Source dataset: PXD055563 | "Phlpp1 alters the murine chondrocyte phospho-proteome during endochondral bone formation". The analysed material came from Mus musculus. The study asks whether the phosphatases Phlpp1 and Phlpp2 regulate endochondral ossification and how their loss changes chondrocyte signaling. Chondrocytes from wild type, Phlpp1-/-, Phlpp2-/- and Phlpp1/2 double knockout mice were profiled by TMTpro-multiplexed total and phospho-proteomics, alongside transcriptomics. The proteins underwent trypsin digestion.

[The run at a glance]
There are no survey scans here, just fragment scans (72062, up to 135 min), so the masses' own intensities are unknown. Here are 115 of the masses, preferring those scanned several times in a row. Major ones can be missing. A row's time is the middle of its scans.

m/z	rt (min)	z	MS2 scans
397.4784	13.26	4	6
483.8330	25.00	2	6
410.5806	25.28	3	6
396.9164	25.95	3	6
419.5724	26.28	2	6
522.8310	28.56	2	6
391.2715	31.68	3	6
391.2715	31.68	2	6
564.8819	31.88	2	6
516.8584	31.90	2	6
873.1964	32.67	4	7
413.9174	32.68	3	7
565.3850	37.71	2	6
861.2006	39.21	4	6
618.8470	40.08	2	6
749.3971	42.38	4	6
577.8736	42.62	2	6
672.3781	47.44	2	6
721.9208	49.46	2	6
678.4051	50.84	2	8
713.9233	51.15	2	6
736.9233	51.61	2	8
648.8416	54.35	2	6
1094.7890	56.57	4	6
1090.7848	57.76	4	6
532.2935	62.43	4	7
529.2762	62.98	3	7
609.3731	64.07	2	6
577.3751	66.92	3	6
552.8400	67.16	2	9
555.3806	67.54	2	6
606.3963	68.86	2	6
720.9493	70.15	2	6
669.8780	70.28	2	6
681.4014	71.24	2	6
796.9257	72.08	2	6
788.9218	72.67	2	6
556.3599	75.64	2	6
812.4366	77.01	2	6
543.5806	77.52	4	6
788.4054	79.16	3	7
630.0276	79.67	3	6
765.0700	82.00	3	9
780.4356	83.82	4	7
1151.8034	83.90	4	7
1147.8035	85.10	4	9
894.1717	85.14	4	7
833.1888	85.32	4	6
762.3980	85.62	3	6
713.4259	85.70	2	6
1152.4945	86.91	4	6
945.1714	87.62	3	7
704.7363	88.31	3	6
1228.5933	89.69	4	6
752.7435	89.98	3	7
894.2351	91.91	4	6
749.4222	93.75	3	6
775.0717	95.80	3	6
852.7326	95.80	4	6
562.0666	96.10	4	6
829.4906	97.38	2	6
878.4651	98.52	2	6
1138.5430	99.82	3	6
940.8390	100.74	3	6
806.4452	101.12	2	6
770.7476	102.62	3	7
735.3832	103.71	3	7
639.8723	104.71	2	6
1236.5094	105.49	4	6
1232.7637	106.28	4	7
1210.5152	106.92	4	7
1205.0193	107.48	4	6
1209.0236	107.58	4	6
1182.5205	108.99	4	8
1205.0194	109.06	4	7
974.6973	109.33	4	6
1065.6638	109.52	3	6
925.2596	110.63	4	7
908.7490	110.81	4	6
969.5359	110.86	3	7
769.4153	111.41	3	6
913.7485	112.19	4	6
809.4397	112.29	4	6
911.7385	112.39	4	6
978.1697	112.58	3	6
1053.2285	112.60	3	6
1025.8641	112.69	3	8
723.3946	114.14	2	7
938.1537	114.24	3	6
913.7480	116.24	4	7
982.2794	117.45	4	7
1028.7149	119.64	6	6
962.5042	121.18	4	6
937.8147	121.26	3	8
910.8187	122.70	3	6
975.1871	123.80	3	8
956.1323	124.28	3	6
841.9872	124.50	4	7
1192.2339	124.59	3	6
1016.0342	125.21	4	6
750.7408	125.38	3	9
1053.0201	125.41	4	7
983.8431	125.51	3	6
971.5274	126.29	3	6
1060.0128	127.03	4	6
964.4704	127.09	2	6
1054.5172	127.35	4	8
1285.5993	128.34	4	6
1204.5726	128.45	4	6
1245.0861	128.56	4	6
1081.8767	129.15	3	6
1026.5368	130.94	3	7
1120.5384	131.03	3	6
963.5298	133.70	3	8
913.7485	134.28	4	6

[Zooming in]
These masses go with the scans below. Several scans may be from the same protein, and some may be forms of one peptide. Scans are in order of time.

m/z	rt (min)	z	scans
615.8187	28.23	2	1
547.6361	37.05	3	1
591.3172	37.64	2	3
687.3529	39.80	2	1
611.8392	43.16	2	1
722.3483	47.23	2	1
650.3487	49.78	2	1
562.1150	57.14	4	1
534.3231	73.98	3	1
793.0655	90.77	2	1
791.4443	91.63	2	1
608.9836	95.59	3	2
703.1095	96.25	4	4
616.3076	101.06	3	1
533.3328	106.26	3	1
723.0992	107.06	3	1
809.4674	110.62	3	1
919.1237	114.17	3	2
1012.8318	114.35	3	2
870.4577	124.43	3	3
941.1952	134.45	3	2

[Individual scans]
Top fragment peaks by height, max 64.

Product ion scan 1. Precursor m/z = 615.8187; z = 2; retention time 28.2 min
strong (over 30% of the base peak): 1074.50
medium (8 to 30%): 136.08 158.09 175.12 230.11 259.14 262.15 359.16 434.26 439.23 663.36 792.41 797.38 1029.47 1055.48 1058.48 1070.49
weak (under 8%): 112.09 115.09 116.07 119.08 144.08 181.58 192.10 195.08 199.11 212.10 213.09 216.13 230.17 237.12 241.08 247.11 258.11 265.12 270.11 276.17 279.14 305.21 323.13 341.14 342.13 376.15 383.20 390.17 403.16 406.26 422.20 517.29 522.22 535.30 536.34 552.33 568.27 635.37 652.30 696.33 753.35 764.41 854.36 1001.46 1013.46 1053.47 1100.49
Assignment: (+304.21)-ETQEYTR
Match probability: 0.99
Assignments: y1 +R at 175.12, y2 +T at 276.17, y3 +Y at 439.23, y4 +E at 568.27, y5 +Q at 696.33, y6 +T at 797.38, b1 +(+304.21)-E at 434.26, b2 +T at 535.30, b3 +Q at 663.36, b4 +E at 792.41, y1-NH3 at 158.09, y2-NH3 at 259.14, y3-NH3 at 422.20, b2-H2O at 517.29, a1 at 406.26, a3 at 635.37, a4 at 764.41, int(TQE-H2O) at 341.14, int(TQE) at 359.16, int(TQEY) at 522.22, imm R-NH3 at 112.09, imm Y at 136.08, cleaved tag at 305.21

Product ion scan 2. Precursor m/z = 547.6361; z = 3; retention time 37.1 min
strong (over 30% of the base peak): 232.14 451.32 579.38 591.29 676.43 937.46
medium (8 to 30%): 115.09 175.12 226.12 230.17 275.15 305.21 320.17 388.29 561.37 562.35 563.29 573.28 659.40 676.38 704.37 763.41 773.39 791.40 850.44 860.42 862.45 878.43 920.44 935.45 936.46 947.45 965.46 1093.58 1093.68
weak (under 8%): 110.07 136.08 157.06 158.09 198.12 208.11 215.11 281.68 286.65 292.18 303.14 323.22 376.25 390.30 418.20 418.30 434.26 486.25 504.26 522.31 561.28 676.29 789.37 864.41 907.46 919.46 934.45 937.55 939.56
Assignment: RYPSSISSSPQK(+304.21)
Match probability: 0.99
Assignments: y1 +K(+304.21) at 451.32, y2 +Q at 579.38, y3 +P at 676.43, b2 +RY at 320.17, b4 +PS at 504.26, b5 +S at 591.29, b6 +I at 704.37, b7 +S at 791.40, b8 +S at 878.43, b9 +S at 965.46, y2-H2O at 561.37, y2-NH3 at 562.35, y2-NH3²⁺ at 281.68, y3-NH3 at 659.40, b2-NH3 at 303.14, b4-H2O at 486.25, b5-H2O at 573.28, b7-H2O at 773.39, b8-H2O at 860.42, b9-H2O at 947.45, a2 at 292.18, a5 at 563.29, a6 at 676.38, a7 at 763.41, a8 at 850.44, int(PQ-CO) at 198.12, int(PQ) at 226.12, imm Y at 136.08, cleaved tag at 305.21

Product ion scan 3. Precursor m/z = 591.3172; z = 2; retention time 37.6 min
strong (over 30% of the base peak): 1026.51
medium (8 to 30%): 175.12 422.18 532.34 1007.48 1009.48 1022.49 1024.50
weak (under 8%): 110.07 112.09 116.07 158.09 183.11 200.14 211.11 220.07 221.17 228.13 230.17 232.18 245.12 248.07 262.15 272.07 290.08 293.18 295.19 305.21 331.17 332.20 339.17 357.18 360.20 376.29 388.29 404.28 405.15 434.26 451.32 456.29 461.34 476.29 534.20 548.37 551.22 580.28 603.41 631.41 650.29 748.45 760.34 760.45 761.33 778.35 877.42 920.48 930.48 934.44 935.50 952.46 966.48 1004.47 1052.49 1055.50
Assignment: (+304.21)-VQVEC(+57.02)SR
Match probability: 0.99
Assignments: y1 +R at 175.12, y2 +S at 262.15, y3 +C(+57.02) at 422.18, y4 +E at 551.22, y5 +V at 650.29, y6 +Q at 778.35, b1 +(+304.21)-V at 404.28, b2 +Q at 532.34, b3 +V at 631.41, b4 +E at 760.45, b5 +C(+57.02) at 920.48, y1-NH3 at 158.09, y2-NH3 at 245.12, y3-NH3 at 405.15, y4-NH3 at 534.20, y6-H2O at 760.34, y6-NH3 at 761.33, a1 at 376.29, a3 at 603.41, int(QVE-H2O) at 339.17, int(QVE) at 357.18, imm R-NH3 at 112.09, cleaved tag at 305.21

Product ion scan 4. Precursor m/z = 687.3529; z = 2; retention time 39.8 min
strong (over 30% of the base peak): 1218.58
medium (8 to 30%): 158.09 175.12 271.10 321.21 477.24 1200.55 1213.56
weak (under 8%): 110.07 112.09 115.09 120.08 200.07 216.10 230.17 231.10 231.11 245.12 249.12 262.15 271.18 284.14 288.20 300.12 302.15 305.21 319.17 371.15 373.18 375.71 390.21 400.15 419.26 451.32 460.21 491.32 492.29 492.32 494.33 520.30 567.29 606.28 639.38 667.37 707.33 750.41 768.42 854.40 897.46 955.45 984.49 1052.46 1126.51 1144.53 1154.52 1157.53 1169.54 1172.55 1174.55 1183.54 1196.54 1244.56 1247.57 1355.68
Assignment: (+304.21)-NTFTESAGSR
Match probability: 0.99
Assignments: y1 +R at 175.12, y2 +S at 262.15, y3 +G at 319.17, y4 +A at 390.21, y5 +S at 477.24, y6 +E at 606.28, y7 +T at 707.33, y8 +F at 854.40, y9 +T at 955.45, b1 +(+304.21)-N at 419.26, b2 +T at 520.30, b3 +F at 667.37, b4 +T at 768.42, b5 +E at 897.46, b6 +S at 984.49, y1-NH3 at 158.09, y2-NH3 at 245.12, y3-NH3 at 302.15, y4-NH3 at 373.18, y5-NH3 at 460.21, b4-H2O at 750.41, a3 at 639.38, int(SAG) at 216.10, imm R-NH3 at 112.09, imm F at 120.08, cleaved tag at 305.21

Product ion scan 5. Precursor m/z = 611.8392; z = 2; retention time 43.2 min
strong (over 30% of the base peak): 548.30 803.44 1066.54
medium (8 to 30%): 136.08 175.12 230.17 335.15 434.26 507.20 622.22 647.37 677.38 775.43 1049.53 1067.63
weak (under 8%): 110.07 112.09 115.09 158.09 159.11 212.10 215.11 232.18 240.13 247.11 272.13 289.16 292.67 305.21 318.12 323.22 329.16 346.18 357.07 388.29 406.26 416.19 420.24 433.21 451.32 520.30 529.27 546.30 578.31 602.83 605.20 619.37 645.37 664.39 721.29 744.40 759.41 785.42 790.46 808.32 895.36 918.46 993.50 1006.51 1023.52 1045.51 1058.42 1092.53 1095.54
Assignment: (+304.21)-DGTVLSGGGR
Match probability: 0.99
Assignments: y1 +R at 175.12, y3 +GG at 289.16, y4 +G at 346.18, y5 +S at 433.21, y6 +L at 546.30, y7 +V at 645.37, y9 +GT at 803.44, b1 +(+304.21)-D at 420.24, b3 +GT at 578.31, b4 +V at 677.38, b5 +L at 790.46, y1-NH3 at 158.09, y2-NH3 at 215.11, y3-NH3 at 272.13, y4-NH3 at 329.16, y5-NH3 at 416.19, y6-NH3 at 529.27, y9-H2O at 785.42, p-H2O²⁺ at 602.83, imm R-NH3 at 112.09, cleaved tag at 305.21

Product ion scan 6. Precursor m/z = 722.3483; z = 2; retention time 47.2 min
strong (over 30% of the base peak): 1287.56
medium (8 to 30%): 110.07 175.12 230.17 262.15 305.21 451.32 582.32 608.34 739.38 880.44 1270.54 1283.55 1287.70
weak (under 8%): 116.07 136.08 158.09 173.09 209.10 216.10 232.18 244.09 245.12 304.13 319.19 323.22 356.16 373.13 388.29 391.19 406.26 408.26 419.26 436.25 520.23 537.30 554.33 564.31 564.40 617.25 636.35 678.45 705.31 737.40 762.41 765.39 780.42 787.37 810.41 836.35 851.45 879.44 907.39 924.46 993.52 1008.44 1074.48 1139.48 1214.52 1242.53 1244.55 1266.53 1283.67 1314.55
Assignment: (+304.21)-MTAMANEESR
Match probability: 0.99
Assignments: y1 +R at 175.12, y2 +S at 262.15, y3 +E at 391.19, y4 +E at 520.23, y6 +AN at 705.31, y7 +M at 836.35, y8 +A at 907.39, y9 +T at 1008.44, b1 +(+304.21)-M at 436.25, b2 +T at 537.30, b3 +A at 608.34, b4 +M at 739.38, b5 +A at 810.41, b6 +N at 924.46, y1-NH3 at 158.09, y2-NH3 at 245.12, y5-NH3 at 617.25, a1 at 408.26, int(TAM) at 304.13, int(NEE) at 373.13, cleaved tag at 305.21
Probably co-isolated: (+304.21)-TTEENIK(+304.21) (2+), giving y1 at 451.32, y2 at 564.40, b3 at 636.35, y3 at 678.45, b4 at 765.39, b5 at 879.44

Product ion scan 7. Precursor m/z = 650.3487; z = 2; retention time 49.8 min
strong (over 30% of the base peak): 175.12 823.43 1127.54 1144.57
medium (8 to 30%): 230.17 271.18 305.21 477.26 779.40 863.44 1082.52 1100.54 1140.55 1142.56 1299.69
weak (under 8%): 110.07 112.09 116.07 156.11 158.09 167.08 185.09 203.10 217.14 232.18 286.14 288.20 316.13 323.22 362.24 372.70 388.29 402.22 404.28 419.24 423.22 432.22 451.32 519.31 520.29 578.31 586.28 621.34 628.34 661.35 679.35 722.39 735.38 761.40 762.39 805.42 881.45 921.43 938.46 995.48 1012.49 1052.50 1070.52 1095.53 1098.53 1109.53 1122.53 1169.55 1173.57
Assignment: (+304.21)-GDTTTTMLR
Match probability: 0.99
Assignments: y1 +R at 175.12, y2 +L at 288.20, y3 +M at 419.24, y4 +T at 520.29, y5 +T at 621.34, y6 +T at 722.39, y7 +T at 823.43, y8 +D at 938.46, b1 +(+304.21)-G at 362.24, b2 +D at 477.26, b3 +T at 578.31, b4 +T at 679.35, b6 +TT at 881.45, b7 +M at 1012.49, y1-NH3 at 158.09, y2-NH3 at 271.18, y3-NH3 at 402.22, y7-H2O at 805.42, y8-NH3 at 921.43, b4-H2O at 661.35, b5-H2O at 762.39, b6-H2O at 863.44, p at 1299.69, imm R-NH3 at 112.09, cleaved tag at 305.21

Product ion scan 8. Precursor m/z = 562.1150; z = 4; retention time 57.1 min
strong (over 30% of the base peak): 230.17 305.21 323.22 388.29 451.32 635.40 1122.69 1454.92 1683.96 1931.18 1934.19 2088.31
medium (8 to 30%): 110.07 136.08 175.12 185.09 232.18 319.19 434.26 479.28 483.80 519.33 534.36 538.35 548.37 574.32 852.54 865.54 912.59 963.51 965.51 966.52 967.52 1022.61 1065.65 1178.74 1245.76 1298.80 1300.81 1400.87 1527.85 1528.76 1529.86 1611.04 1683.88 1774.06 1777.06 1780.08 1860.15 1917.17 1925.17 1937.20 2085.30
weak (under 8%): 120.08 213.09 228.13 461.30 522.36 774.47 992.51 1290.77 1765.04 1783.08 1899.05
Assignment: (+304.21)-K(+304.21)DNVLK(+304.21)PSK(+304.21)
Match probability: 0.99
Assignments: y1 +K(+304.21) at 451.32, y2 +S at 538.35, y3 +P at 635.40, y4²⁺ +K(+304.21) at 534.36, b2 +(+304.21)-K(+304.21)D at 852.54, b3²⁺ +N at 483.80, b4 +V at 1065.65, b5 +L at 1178.74, b6 +K(+304.21) at 1611.04, cleaved tag at 305.21

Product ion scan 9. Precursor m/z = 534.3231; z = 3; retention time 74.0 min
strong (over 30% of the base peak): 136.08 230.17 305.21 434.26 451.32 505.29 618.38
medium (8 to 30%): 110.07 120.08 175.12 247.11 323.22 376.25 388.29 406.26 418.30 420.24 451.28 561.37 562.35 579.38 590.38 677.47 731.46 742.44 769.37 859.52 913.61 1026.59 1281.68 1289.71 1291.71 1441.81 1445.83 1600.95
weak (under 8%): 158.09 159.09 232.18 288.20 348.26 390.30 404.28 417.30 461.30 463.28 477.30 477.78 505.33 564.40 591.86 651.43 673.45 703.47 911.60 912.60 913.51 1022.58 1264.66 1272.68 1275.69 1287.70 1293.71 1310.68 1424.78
Assignment: (+304.21)-AELIQYQK(+304.21)
Match probability: 0.99
Assignments: y1 +K(+304.21) at 451.32, y2 +Q at 579.38, y3 +Y at 742.44, b1 +(+304.21)-A at 376.25, b2 +E at 505.29, b3 +L at 618.38, b4 +I at 731.46, b5 +Q at 859.52, b6 +Y at 1022.58, y2-H2O at 561.37, y2-NH3 at 562.35, a1 at 348.26, a2 at 477.30, a3 at 590.38, a4 at 703.47, p at 1600.95, imm Y at 136.08, cleaved tag at 305.21

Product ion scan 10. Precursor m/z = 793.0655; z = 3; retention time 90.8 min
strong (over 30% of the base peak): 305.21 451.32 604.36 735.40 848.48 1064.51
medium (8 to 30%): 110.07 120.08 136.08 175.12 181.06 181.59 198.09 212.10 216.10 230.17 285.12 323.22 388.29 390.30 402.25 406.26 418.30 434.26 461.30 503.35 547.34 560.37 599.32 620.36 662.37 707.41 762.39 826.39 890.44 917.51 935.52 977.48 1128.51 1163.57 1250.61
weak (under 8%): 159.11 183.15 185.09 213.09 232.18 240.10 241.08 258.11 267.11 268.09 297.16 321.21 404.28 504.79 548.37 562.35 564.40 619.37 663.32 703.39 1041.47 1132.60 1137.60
Assignment: (+304.21)-LEGMLSQSVSSQYNM(+15.99)AGVR
Match probability: 0.99
Assignments: y1 +R at 175.12, y4 +AGV at 402.25, y6 +NM(+15.99) at 663.32, y7 +Y at 826.39, y9 +SQ at 1041.47, y10 +S at 1128.51, b1 +(+304.21)-L at 418.30, b2 +E at 547.34, b3 +G at 604.36, b4 +M at 735.40, b5 +L at 848.48, b6 +S at 935.52, y6-CH4SO at 599.32, y7-CH4SO at 762.39, y8-CH4SO at 890.44, y9-CH4SO at 977.48, y10-CH4SO at 1064.51, y11-CH4SO at 1163.57, y12-CH4SO at 1250.61, b6-H2O at 917.51, b8-H2O at 1132.60, a1 at 390.30, a4 at 707.41, imm Y at 136.08, cleaved tag at 305.21

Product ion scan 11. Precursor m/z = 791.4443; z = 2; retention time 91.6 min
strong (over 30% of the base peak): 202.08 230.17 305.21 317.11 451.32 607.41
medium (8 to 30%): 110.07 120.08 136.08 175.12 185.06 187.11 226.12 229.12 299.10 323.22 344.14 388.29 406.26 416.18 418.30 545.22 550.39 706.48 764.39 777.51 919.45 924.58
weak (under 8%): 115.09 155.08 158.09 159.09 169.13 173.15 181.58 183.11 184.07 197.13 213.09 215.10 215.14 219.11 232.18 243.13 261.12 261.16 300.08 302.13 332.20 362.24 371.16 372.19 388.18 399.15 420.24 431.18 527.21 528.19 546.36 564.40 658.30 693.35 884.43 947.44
Assignment: NSDVEIFAVGVK(+304.21)
Match probability: 0.99
Assignments: y1 +K(+304.21) at 451.32, y2 +V at 550.39, y3 +G at 607.41, y4 +V at 706.48, y5 +A at 777.51, y6 +F at 924.58, b2 +NS at 202.08, b3 +D at 317.11, b4 +V at 416.18, b5 +E at 545.22, b6 +I at 658.30, b2-H2O at 184.07, b2-NH3 at 185.06, b3-H2O at 299.10, b3-NH3 at 300.08, b4-NH3 at 399.15, b5-H2O at 527.21, b5-NH3 at 528.19, a4 at 388.18, int(DV-CO) at 187.11, int(DV) at 215.10, int(EI-CO) at 215.14, int(FA) at 219.11, int(VE) at 229.12, int(EI) at 243.13, int(IF) at 261.16, int(SDV) at 302.13, int(IFA) at 332.20, int(DVE) at 344.14, int(SDVE) at 431.18, imm F at 120.08, cleaved tag at 305.21

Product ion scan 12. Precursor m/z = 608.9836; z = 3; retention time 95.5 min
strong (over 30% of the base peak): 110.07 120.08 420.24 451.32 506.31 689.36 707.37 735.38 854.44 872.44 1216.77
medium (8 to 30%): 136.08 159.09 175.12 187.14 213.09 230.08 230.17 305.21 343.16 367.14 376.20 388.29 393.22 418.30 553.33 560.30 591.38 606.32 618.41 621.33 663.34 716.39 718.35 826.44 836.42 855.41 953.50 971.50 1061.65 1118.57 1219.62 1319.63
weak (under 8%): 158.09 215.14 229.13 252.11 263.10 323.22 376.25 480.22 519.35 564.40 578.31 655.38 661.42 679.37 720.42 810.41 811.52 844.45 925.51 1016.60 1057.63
Assignment: (+304.21)-DWTFVHNDIFAR
Match probability: 0.99
Assignments: y1 +R at 175.12, y3 +FA at 393.22, y4 +I at 506.31, y5 +D at 621.33, y6 +N at 735.38, y7 +H at 872.44, y8 +V at 971.50, y9 +F at 1118.57, y10 +T at 1219.62, b1 +(+304.21)-D at 420.24, b2 +W at 606.32, b3 +T at 707.37, b4 +F at 854.44, b5 +V at 953.50, b8 +HND at 1319.63, y1-NH3 at 158.09, y2-NH3 at 229.13, y3-NH3 at 376.20, y6-NH3 at 718.35, y7-NH3 at 855.41, b3-H2O at 689.36, b4-H2O at 836.42, a3 at 679.37, a4 at 826.44, a5 at 925.51, int(ND) at 230.08, int(HN) at 252.11, int(NDI) at 343.16, int(HND) at 367.14, int(HNDI) at 480.22, imm H at 110.07, imm F at 120.08, imm W at 159.09, cleaved tag at 305.21

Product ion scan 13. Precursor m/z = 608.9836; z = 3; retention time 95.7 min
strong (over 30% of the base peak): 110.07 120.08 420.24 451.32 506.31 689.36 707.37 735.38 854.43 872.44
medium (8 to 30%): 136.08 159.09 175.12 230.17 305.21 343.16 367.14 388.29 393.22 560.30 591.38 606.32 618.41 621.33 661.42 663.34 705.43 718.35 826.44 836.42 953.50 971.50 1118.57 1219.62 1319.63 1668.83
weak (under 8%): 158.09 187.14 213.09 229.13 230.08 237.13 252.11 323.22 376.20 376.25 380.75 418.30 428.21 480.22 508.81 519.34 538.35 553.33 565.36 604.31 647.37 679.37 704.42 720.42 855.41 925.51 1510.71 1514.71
Same precursor as scan 12 and at about the same time. Recurring here: scan 12's y3, y4, y5, y6, y7, y8, y9 and y10.
Assignment: (+304.21)-DWTFVHNDIFAR
Match probability: 0.99
Assignments: y1 +R at 175.12, y3 +FA at 393.22, y4 +I at 506.31, y5 +D at 621.33, y6 +N at 735.38, y7 +H at 872.44, y8 +V at 971.50, y9 +F at 1118.57, y10 +T at 1219.62, b1 +(+304.21)-D at 420.24, b2 +W at 606.32, b3 +T at 707.37, b4 +F at 854.43, b5 +V at 953.50, b8 +HND at 1319.63, y1-NH3 at 158.09, y2-NH3 at 229.13, y3-NH3 at 376.20, y5-NH3 at 604.31, y6-NH3 at 718.35, y7-NH3 at 855.41, y7-NH3²⁺ at 428.21, b3-H2O at 689.36, b4-H2O at 836.42, a3 at 679.37, a4 at 826.44, a5 at 925.51, int(ND) at 230.08, int(VH) at 237.13, int(HN) at 252.11, int(NDI) at 343.16, int(HND) at 367.14, int(HNDI) at 480.22, imm H at 110.07, imm F at 120.08, imm W at 159.09, cleaved tag at 305.21

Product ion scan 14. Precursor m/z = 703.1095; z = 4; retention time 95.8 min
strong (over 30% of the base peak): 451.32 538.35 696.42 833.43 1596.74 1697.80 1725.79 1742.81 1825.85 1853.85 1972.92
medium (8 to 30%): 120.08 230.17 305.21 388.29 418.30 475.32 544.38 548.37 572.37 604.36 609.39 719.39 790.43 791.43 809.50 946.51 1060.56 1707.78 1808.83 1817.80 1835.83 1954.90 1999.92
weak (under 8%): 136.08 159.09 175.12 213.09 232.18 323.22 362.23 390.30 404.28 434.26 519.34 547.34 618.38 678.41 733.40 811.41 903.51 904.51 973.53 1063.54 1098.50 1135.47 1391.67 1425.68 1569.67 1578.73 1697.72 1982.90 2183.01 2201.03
Assignment: no peptide assigned

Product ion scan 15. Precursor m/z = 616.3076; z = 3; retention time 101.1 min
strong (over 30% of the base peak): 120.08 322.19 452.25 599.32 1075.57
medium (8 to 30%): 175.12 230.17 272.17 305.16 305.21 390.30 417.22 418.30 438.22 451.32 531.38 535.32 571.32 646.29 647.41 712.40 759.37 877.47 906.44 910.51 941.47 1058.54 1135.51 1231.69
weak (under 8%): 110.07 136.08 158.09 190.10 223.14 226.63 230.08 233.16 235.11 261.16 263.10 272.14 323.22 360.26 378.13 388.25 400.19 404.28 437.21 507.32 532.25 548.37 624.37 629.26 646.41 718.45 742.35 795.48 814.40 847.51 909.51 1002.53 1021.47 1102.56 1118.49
Assignment: (+304.21)-M(+15.99)FLNDFLNDQNR
Match probability: 0.99
Assignments: y1 +R at 175.12, y3 +QN at 417.22, y4 +D at 532.25, y5 +N at 646.29, y6 +L at 759.37, y7 +F at 906.44, y8 +D at 1021.47, y9 +N at 1135.51, b1 +(+304.21)-M(+15.99) at 452.25, b2 +F at 599.32, b3 +L at 712.40, b5 +ND at 941.47, y1-NH3 at 158.09, y2-NH3 at 272.14, y3-NH3 at 400.19, y5-NH3 at 629.26, y6-NH3 at 742.35, y9-NH3 at 1118.49, b2-CH4SO at 535.32, b5-CH4SO at 877.47, a2 at 571.32, imm F at 120.08, cleaved tag at 305.21

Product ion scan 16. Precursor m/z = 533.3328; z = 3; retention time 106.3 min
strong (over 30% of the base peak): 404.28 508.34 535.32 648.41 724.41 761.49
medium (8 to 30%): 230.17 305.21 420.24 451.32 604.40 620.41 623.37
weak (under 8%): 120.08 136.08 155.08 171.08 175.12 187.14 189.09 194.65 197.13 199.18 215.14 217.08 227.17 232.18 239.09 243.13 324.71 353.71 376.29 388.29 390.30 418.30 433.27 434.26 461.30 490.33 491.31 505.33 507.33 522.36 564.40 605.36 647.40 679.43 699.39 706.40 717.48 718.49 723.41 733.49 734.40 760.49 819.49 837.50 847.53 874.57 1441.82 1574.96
Assignment: (+304.21)-VMILITDGK(+304.21)
Match probability: 0.99
Assignments: y1 +K(+304.21) at 451.32, y2 +G at 508.34, y3 +D at 623.37, y4 +T at 724.41, y5 +I at 837.50, b1 +(+304.21)-V at 404.28, b2 +M at 535.32, b3 +I at 648.41, b4 +L at 761.49, b5 +I at 874.57, y2-H2O at 490.33, y2-NH3 at 491.31, y3-H2O at 605.36, y4-H2O at 706.40, y4-H2O²⁺ at 353.71, y5-H2O at 819.49, a1 at 376.29, a2 at 507.33, a3 at 620.41, a4 at 733.49, int(IT-CO) at 187.14, int(TD-CO) at 189.09, int(IT-H2O) at 197.13, int(IL-CO) at 199.18, int(IT) at 215.14, int(TD) at 217.08, int(IL) at 227.17, cleaved tag at 305.21

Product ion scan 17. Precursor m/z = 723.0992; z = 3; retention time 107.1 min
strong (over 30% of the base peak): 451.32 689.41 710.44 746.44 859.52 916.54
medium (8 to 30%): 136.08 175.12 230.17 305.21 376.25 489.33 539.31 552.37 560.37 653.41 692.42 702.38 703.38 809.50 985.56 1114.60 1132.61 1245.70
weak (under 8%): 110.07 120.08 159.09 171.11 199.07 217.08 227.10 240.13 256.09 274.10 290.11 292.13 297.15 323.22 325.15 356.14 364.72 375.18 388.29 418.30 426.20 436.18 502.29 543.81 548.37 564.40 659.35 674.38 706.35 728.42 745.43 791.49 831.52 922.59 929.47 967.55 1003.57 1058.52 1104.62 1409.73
Assignment: (+304.21)-AIAEGLGSELLVGTTK(+304.21)
Match probability: 0.99
Assignments: y1 +K(+304.21) at 451.32, y2 +T at 552.37, y3 +T at 653.41, y4 +G at 710.44, y5 +V at 809.50, y6 +L at 922.59, b1 +(+304.21)-A at 376.25, b2 +I at 489.33, b3 +A at 560.37, b4 +E at 689.41, b5 +G at 746.44, b6 +L at 859.52, b7 +G at 916.54, b8 +S at 1003.57, b9 +E at 1132.61, b10 +L at 1245.70, y4-H2O at 692.42, y5-H2O at 791.49, b5-H2O at 728.42, b8-H2O at 985.56, b9-H2O at 1114.60, a6 at 831.52, a9 at 1104.62, int(GL) at 171.11, int(SE-H2O) at 199.07, int(SE) at 217.08, int(GSE-H2O) at 256.09, int(GSE) at 274.10, cleaved tag at 305.21

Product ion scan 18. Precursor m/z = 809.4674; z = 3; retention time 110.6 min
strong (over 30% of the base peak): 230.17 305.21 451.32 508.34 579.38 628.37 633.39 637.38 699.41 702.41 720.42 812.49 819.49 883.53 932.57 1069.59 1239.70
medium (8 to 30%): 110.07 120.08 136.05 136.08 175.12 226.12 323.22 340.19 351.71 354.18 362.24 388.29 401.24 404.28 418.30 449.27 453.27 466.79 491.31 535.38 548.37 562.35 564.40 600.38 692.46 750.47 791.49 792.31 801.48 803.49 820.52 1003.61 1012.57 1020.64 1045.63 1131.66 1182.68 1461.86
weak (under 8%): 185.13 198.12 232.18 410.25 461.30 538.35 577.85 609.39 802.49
Assignment: (+304.21)-GSLASVLAQYSPQQLAGK(+304.21)
Match probability: 0.99
Assignments: y1 +K(+304.21) at 451.32, y2 +G at 508.34, y3 +A at 579.38, y4 +L at 692.46, y5 +Q at 820.52, y7 +PQ at 1045.63, b1 +(+304.21)-G at 362.24, b2 +S at 449.27, b3 +L at 562.35, b4 +A at 633.39, b5 +S at 720.42, b6 +V at 819.49, b7 +L at 932.57, b8 +A at 1003.61, b9 +Q at 1131.66, y2-NH3 at 491.31, y5-NH3 at 803.49, b5-H2O at 702.41, b6-H2O at 801.48, a6 at 791.49, int(LA) at 185.13, int(PQ-CO) at 198.12, int(PQ) at 226.12, int(PQQ) at 354.18, imm Y at 136.08, cleaved tag at 305.21

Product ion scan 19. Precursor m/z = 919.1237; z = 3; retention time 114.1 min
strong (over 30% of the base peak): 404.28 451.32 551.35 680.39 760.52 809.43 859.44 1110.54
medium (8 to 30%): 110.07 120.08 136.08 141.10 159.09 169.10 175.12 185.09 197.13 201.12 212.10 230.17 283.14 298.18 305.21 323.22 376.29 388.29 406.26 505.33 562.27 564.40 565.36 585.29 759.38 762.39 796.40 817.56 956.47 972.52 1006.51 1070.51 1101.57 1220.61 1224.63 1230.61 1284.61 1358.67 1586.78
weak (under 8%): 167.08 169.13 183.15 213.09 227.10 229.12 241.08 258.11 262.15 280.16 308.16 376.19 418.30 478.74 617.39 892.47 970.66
Assignment: (+304.21)-VFEEM(+15.99)NVDLQEELPSLWNSR
Match probability: 0.99
Assignments: y1 +R at 175.12, y2 +S at 262.15, y3 +N at 376.19, y4 +W at 562.27, y6 +SL at 762.39, y7 +P at 859.44, y8 +L at 972.52, y9 +E at 1101.57, y10 +E at 1230.61, y11 +Q at 1358.67, y13 +DL at 1586.78, b1 +(+304.21)-V at 404.28, b2 +F at 551.35, b3 +E at 680.39, b4 +E at 809.43, b5 +M(+15.99) at 956.47, b6 +N at 1070.51, b8 +VD at 1284.61, b5-CH4SO at 892.47, b6-CH4SO at 1006.51, b8-CH4SO at 1220.61, a1 at 376.29, int(PS-H2O) at 167.08, int(PS) at 185.09, int(SL) at 201.12, int(DL) at 229.12, int(QE) at 258.11, int(LPS-H2O) at 280.16, int(LPS) at 298.18, imm F at 120.08, imm W at 159.09, cleaved tag at 305.21
Probably co-isolated: (+304.21)-TSSTDLSDIPALPANPIPVIK(+304.21) (3+), giving y1 at 451.32, y2 at 564.40, y4 at 760.52, b5 at 796.40, y6 at 970.66, b9 at 1224.63

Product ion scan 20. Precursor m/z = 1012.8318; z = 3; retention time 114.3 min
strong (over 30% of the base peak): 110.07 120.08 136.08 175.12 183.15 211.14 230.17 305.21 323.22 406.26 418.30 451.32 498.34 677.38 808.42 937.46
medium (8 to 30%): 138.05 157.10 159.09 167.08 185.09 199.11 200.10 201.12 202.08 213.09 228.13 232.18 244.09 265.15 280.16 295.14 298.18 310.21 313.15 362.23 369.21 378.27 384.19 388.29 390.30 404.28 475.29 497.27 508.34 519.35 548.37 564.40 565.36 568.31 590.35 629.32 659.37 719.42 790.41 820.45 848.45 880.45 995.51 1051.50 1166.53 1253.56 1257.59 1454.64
Assignment: (+304.21)-TPSSMENDSSNLDPSQAPSLAQPLVF
Match probability: 0.90
Assignments: y2 +VF at 265.15, y4 +PL at 475.29, b1 +(+304.21)-T at 406.26, b3 +PS at 590.35, b4 +S at 677.38, b5 +M at 808.42, b6 +E at 937.46, b7 +N at 1051.50, b8 +D at 1166.53, b9 +S at 1253.56, b11 +SN at 1454.64, b4-H2O at 659.37, b5-H2O at 790.41, a1 at 378.27, int(PSL-H2O) at 280.16, int(PSQ-H2O) at 295.14, int(PSL) at 298.18, int(PLV) at 310.21, int(PSQ) at 313.15, int(APSL) at 369.21, int(PSQA) at 384.19, int(PSLAQ) at 497.27, imm F at 120.08, cleaved tag at 305.21

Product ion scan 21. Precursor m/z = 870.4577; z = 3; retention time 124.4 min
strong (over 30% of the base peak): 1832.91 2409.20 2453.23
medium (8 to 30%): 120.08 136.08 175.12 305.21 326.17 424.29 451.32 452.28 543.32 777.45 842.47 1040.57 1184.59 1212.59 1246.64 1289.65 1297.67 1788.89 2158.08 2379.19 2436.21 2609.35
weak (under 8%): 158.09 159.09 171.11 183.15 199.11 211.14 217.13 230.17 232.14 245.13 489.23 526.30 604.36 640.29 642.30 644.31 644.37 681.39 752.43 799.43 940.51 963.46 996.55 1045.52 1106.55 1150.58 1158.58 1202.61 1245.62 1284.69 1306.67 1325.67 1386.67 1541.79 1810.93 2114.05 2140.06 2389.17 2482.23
Assignment: (+304.21)-FPLDYYSIPFPTPTTPLTGR, carrying a sodium ion in place of a proton (+21.982 Da) at an undetermined site
Match probability: 0.90
Assignments: y1 +R at 175.12, y2 +G at 232.14, y5 +PLT at 543.32, y6 +T at 644.37, y8 +PT at 842.47, y10 +PT at 1040.57, y12 +PF at 1284.69, y16 at 1810.93, y19 +PLD(+21.98) at 2158.08, b1 +(+304.21)-F at 452.28, b4 +PLD(+21.98) at 799.43, b7 +YYS at 1212.59, b8 +I at 1325.67, y1-NH3 at 158.09, y5-NH3 at 526.30, y19-H2O at 2140.06, a1 at 424.29, a7 at 1184.59, a8 at 1297.67, p at 2609.35, imm F at 120.08, imm Y at 136.08, cleaved tag at 305.21

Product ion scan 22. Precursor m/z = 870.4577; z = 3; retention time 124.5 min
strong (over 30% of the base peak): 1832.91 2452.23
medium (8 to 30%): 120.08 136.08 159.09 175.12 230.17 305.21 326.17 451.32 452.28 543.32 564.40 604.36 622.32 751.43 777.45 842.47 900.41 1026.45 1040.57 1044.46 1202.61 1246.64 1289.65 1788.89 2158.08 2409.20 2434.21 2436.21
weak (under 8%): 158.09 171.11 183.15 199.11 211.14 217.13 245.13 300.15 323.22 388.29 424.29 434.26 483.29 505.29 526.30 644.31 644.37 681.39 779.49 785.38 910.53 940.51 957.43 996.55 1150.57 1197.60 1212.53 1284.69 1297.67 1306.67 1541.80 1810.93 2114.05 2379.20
Same neutral mass and time as scan 21, whose y5, y6, y8, y10, y12, y16 and y19 are here too. So it is probably the same peptide, though this scan can't settle it alone.
Assignment: none found

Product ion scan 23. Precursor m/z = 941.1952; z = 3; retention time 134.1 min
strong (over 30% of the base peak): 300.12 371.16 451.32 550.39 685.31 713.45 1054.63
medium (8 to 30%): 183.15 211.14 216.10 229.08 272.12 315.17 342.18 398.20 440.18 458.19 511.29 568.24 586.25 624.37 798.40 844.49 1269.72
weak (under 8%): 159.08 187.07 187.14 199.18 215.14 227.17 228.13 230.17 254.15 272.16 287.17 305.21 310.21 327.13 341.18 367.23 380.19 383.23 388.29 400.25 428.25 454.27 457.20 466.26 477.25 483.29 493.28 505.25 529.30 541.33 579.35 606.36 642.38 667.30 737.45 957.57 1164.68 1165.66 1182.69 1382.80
Assignment: (+42.01)-ADAASQVLLGSGLTILSQPLMYVK(+304.21)
Match probability: 0.99
Assignments: y1 +K(+304.21) at 451.32, y2 +V at 550.39, y3 +Y at 713.45, y4 +M at 844.49, y5 +L at 957.57, y6 +P at 1054.63, y7 +Q at 1182.69, y8 +S at 1269.72, y9 +L at 1382.80, b2 +(+42.01)-AD at 229.08, b3 +A at 300.12, b4 +A at 371.16, b5 +S at 458.19, b6 +Q at 586.25, b7 +V at 685.31, b8 +L at 798.40, y7-NH3 at 1165.66, b5-H2O at 440.18, b6-H2O at 568.24, b7-H2O at 667.30, a3 at 272.12, int(AS) at 159.08, int(PL-CO) at 183.15, int(DA) at 187.07, int(LT-CO) at 187.14, int(LL-CO) at 199.18, int(PL) at 211.14, int(LT) at 215.14, int(SQ) at 216.10, int(LL) at 227.17, int(QV) at 228.13, int(GLT-H2O) at 254.15, int(GLT) at 272.16, int(SQV) at 315.17, int(PLM) at 342.18, int(SQVL) at 428.25, int(PLMY) at 505.25, cleaved tag at 305.21

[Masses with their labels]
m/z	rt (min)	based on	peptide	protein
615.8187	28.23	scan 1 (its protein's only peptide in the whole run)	(+304.21)-ETQEYTR	Ubr3 (rests on one peptide)
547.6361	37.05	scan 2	RYPSSISSSPQK(+304.21)	Ubap2l
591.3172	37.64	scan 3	(+304.21)-VQVEC(+57.02)SR	Col12a1
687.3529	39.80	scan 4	(+304.21)-NTFTESAGSR	Col12a1
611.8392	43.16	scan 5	(+304.21)-DGTVLSGGGR	Eml3
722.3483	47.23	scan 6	(+304.21)-MTAMANEESR	Ccdc93
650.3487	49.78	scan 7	(+304.21)-GDTTTTMLR	Col12a1
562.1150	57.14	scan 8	(+304.21)-K(+304.21)DNVLK(+304.21)PSK(+304.21)	Rbbp6
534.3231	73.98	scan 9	(+304.21)-AELIQYQK(+304.21)	Ccdc93
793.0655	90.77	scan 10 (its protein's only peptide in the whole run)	(+304.21)-LEGMLSQSVSSQYNM(+15.99)AGVR	Clns1a (rests on one peptide)
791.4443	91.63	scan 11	NSDVEIFAVGVK(+304.21)	Col12a1
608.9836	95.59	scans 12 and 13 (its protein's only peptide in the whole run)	(+304.21)-DWTFVHNDIFAR	Slx9 (rests on one peptide)
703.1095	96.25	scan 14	not assigned	-
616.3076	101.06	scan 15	(+304.21)-M(+15.99)FLNDFLNDQNR	Hmgcs1
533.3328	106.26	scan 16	(+304.21)-VMILITDGK(+304.21)	Col12a1
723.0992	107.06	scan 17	(+304.21)-AIAEGLGSELLVGTTK(+304.21)	Eml3
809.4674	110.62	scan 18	(+304.21)-GSLASVLAQYSPQQLAGK(+304.21)	Hmgcs1
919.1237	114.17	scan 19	(+304.21)-VFEEM(+15.99)NVDLQEELPSLWNSR	Bin1
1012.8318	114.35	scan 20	(+304.21)-TPSSMENDSSNLDPSQAPSLAQPLVF	Ubap2l
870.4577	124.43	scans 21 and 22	(+304.21)-FPLDYYSIPFPTPTTPLTGR + a sodium ion in place of a proton (+21.982 Da) (site open)	Ubap2l
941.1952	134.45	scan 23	(+42.01)-ADAASQVLLGSGLTILSQPLMYVK(+304.21)	Mtch2

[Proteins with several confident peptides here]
- Scans 2, 20 and 21: 3 peptides of Ubiquitin-associated protein 2-like (Ubap2l, Q80X50). These scans cover residues 311-336, 621-632 and 850-869 of its 1107 residues.
- Scans 3, 4, 7, 11 and 16: 5 peptides of Collagen alpha-1(XII) chain (Col12a1, Q60847). These scans cover residues 229-238, 427-433, 544-552, 566-577 and 863-871 of its 3120 residues.
- Scans 5 and 17: 2 peptides of Echinoderm microtubule-associated protein-like 3 (Eml3, Q8VC03). These scans cover residues 526-535 and 563-578 of its 897 residues.
- Scans 6 and 9: 2 peptides of Coiled-coil domain-containing protein 93 (Ccdc93, Q7TQK5). These scans cover residues 260-269 and 490-497 of its 629 residues.
- Scans 15 and 18: 2 peptides of Hydroxymethylglutaryl-CoA synthase, cytoplasmic (Hmgcs1, Q8JZK9). These scans cover residues 278-289 and 351-368 of its 520 residues.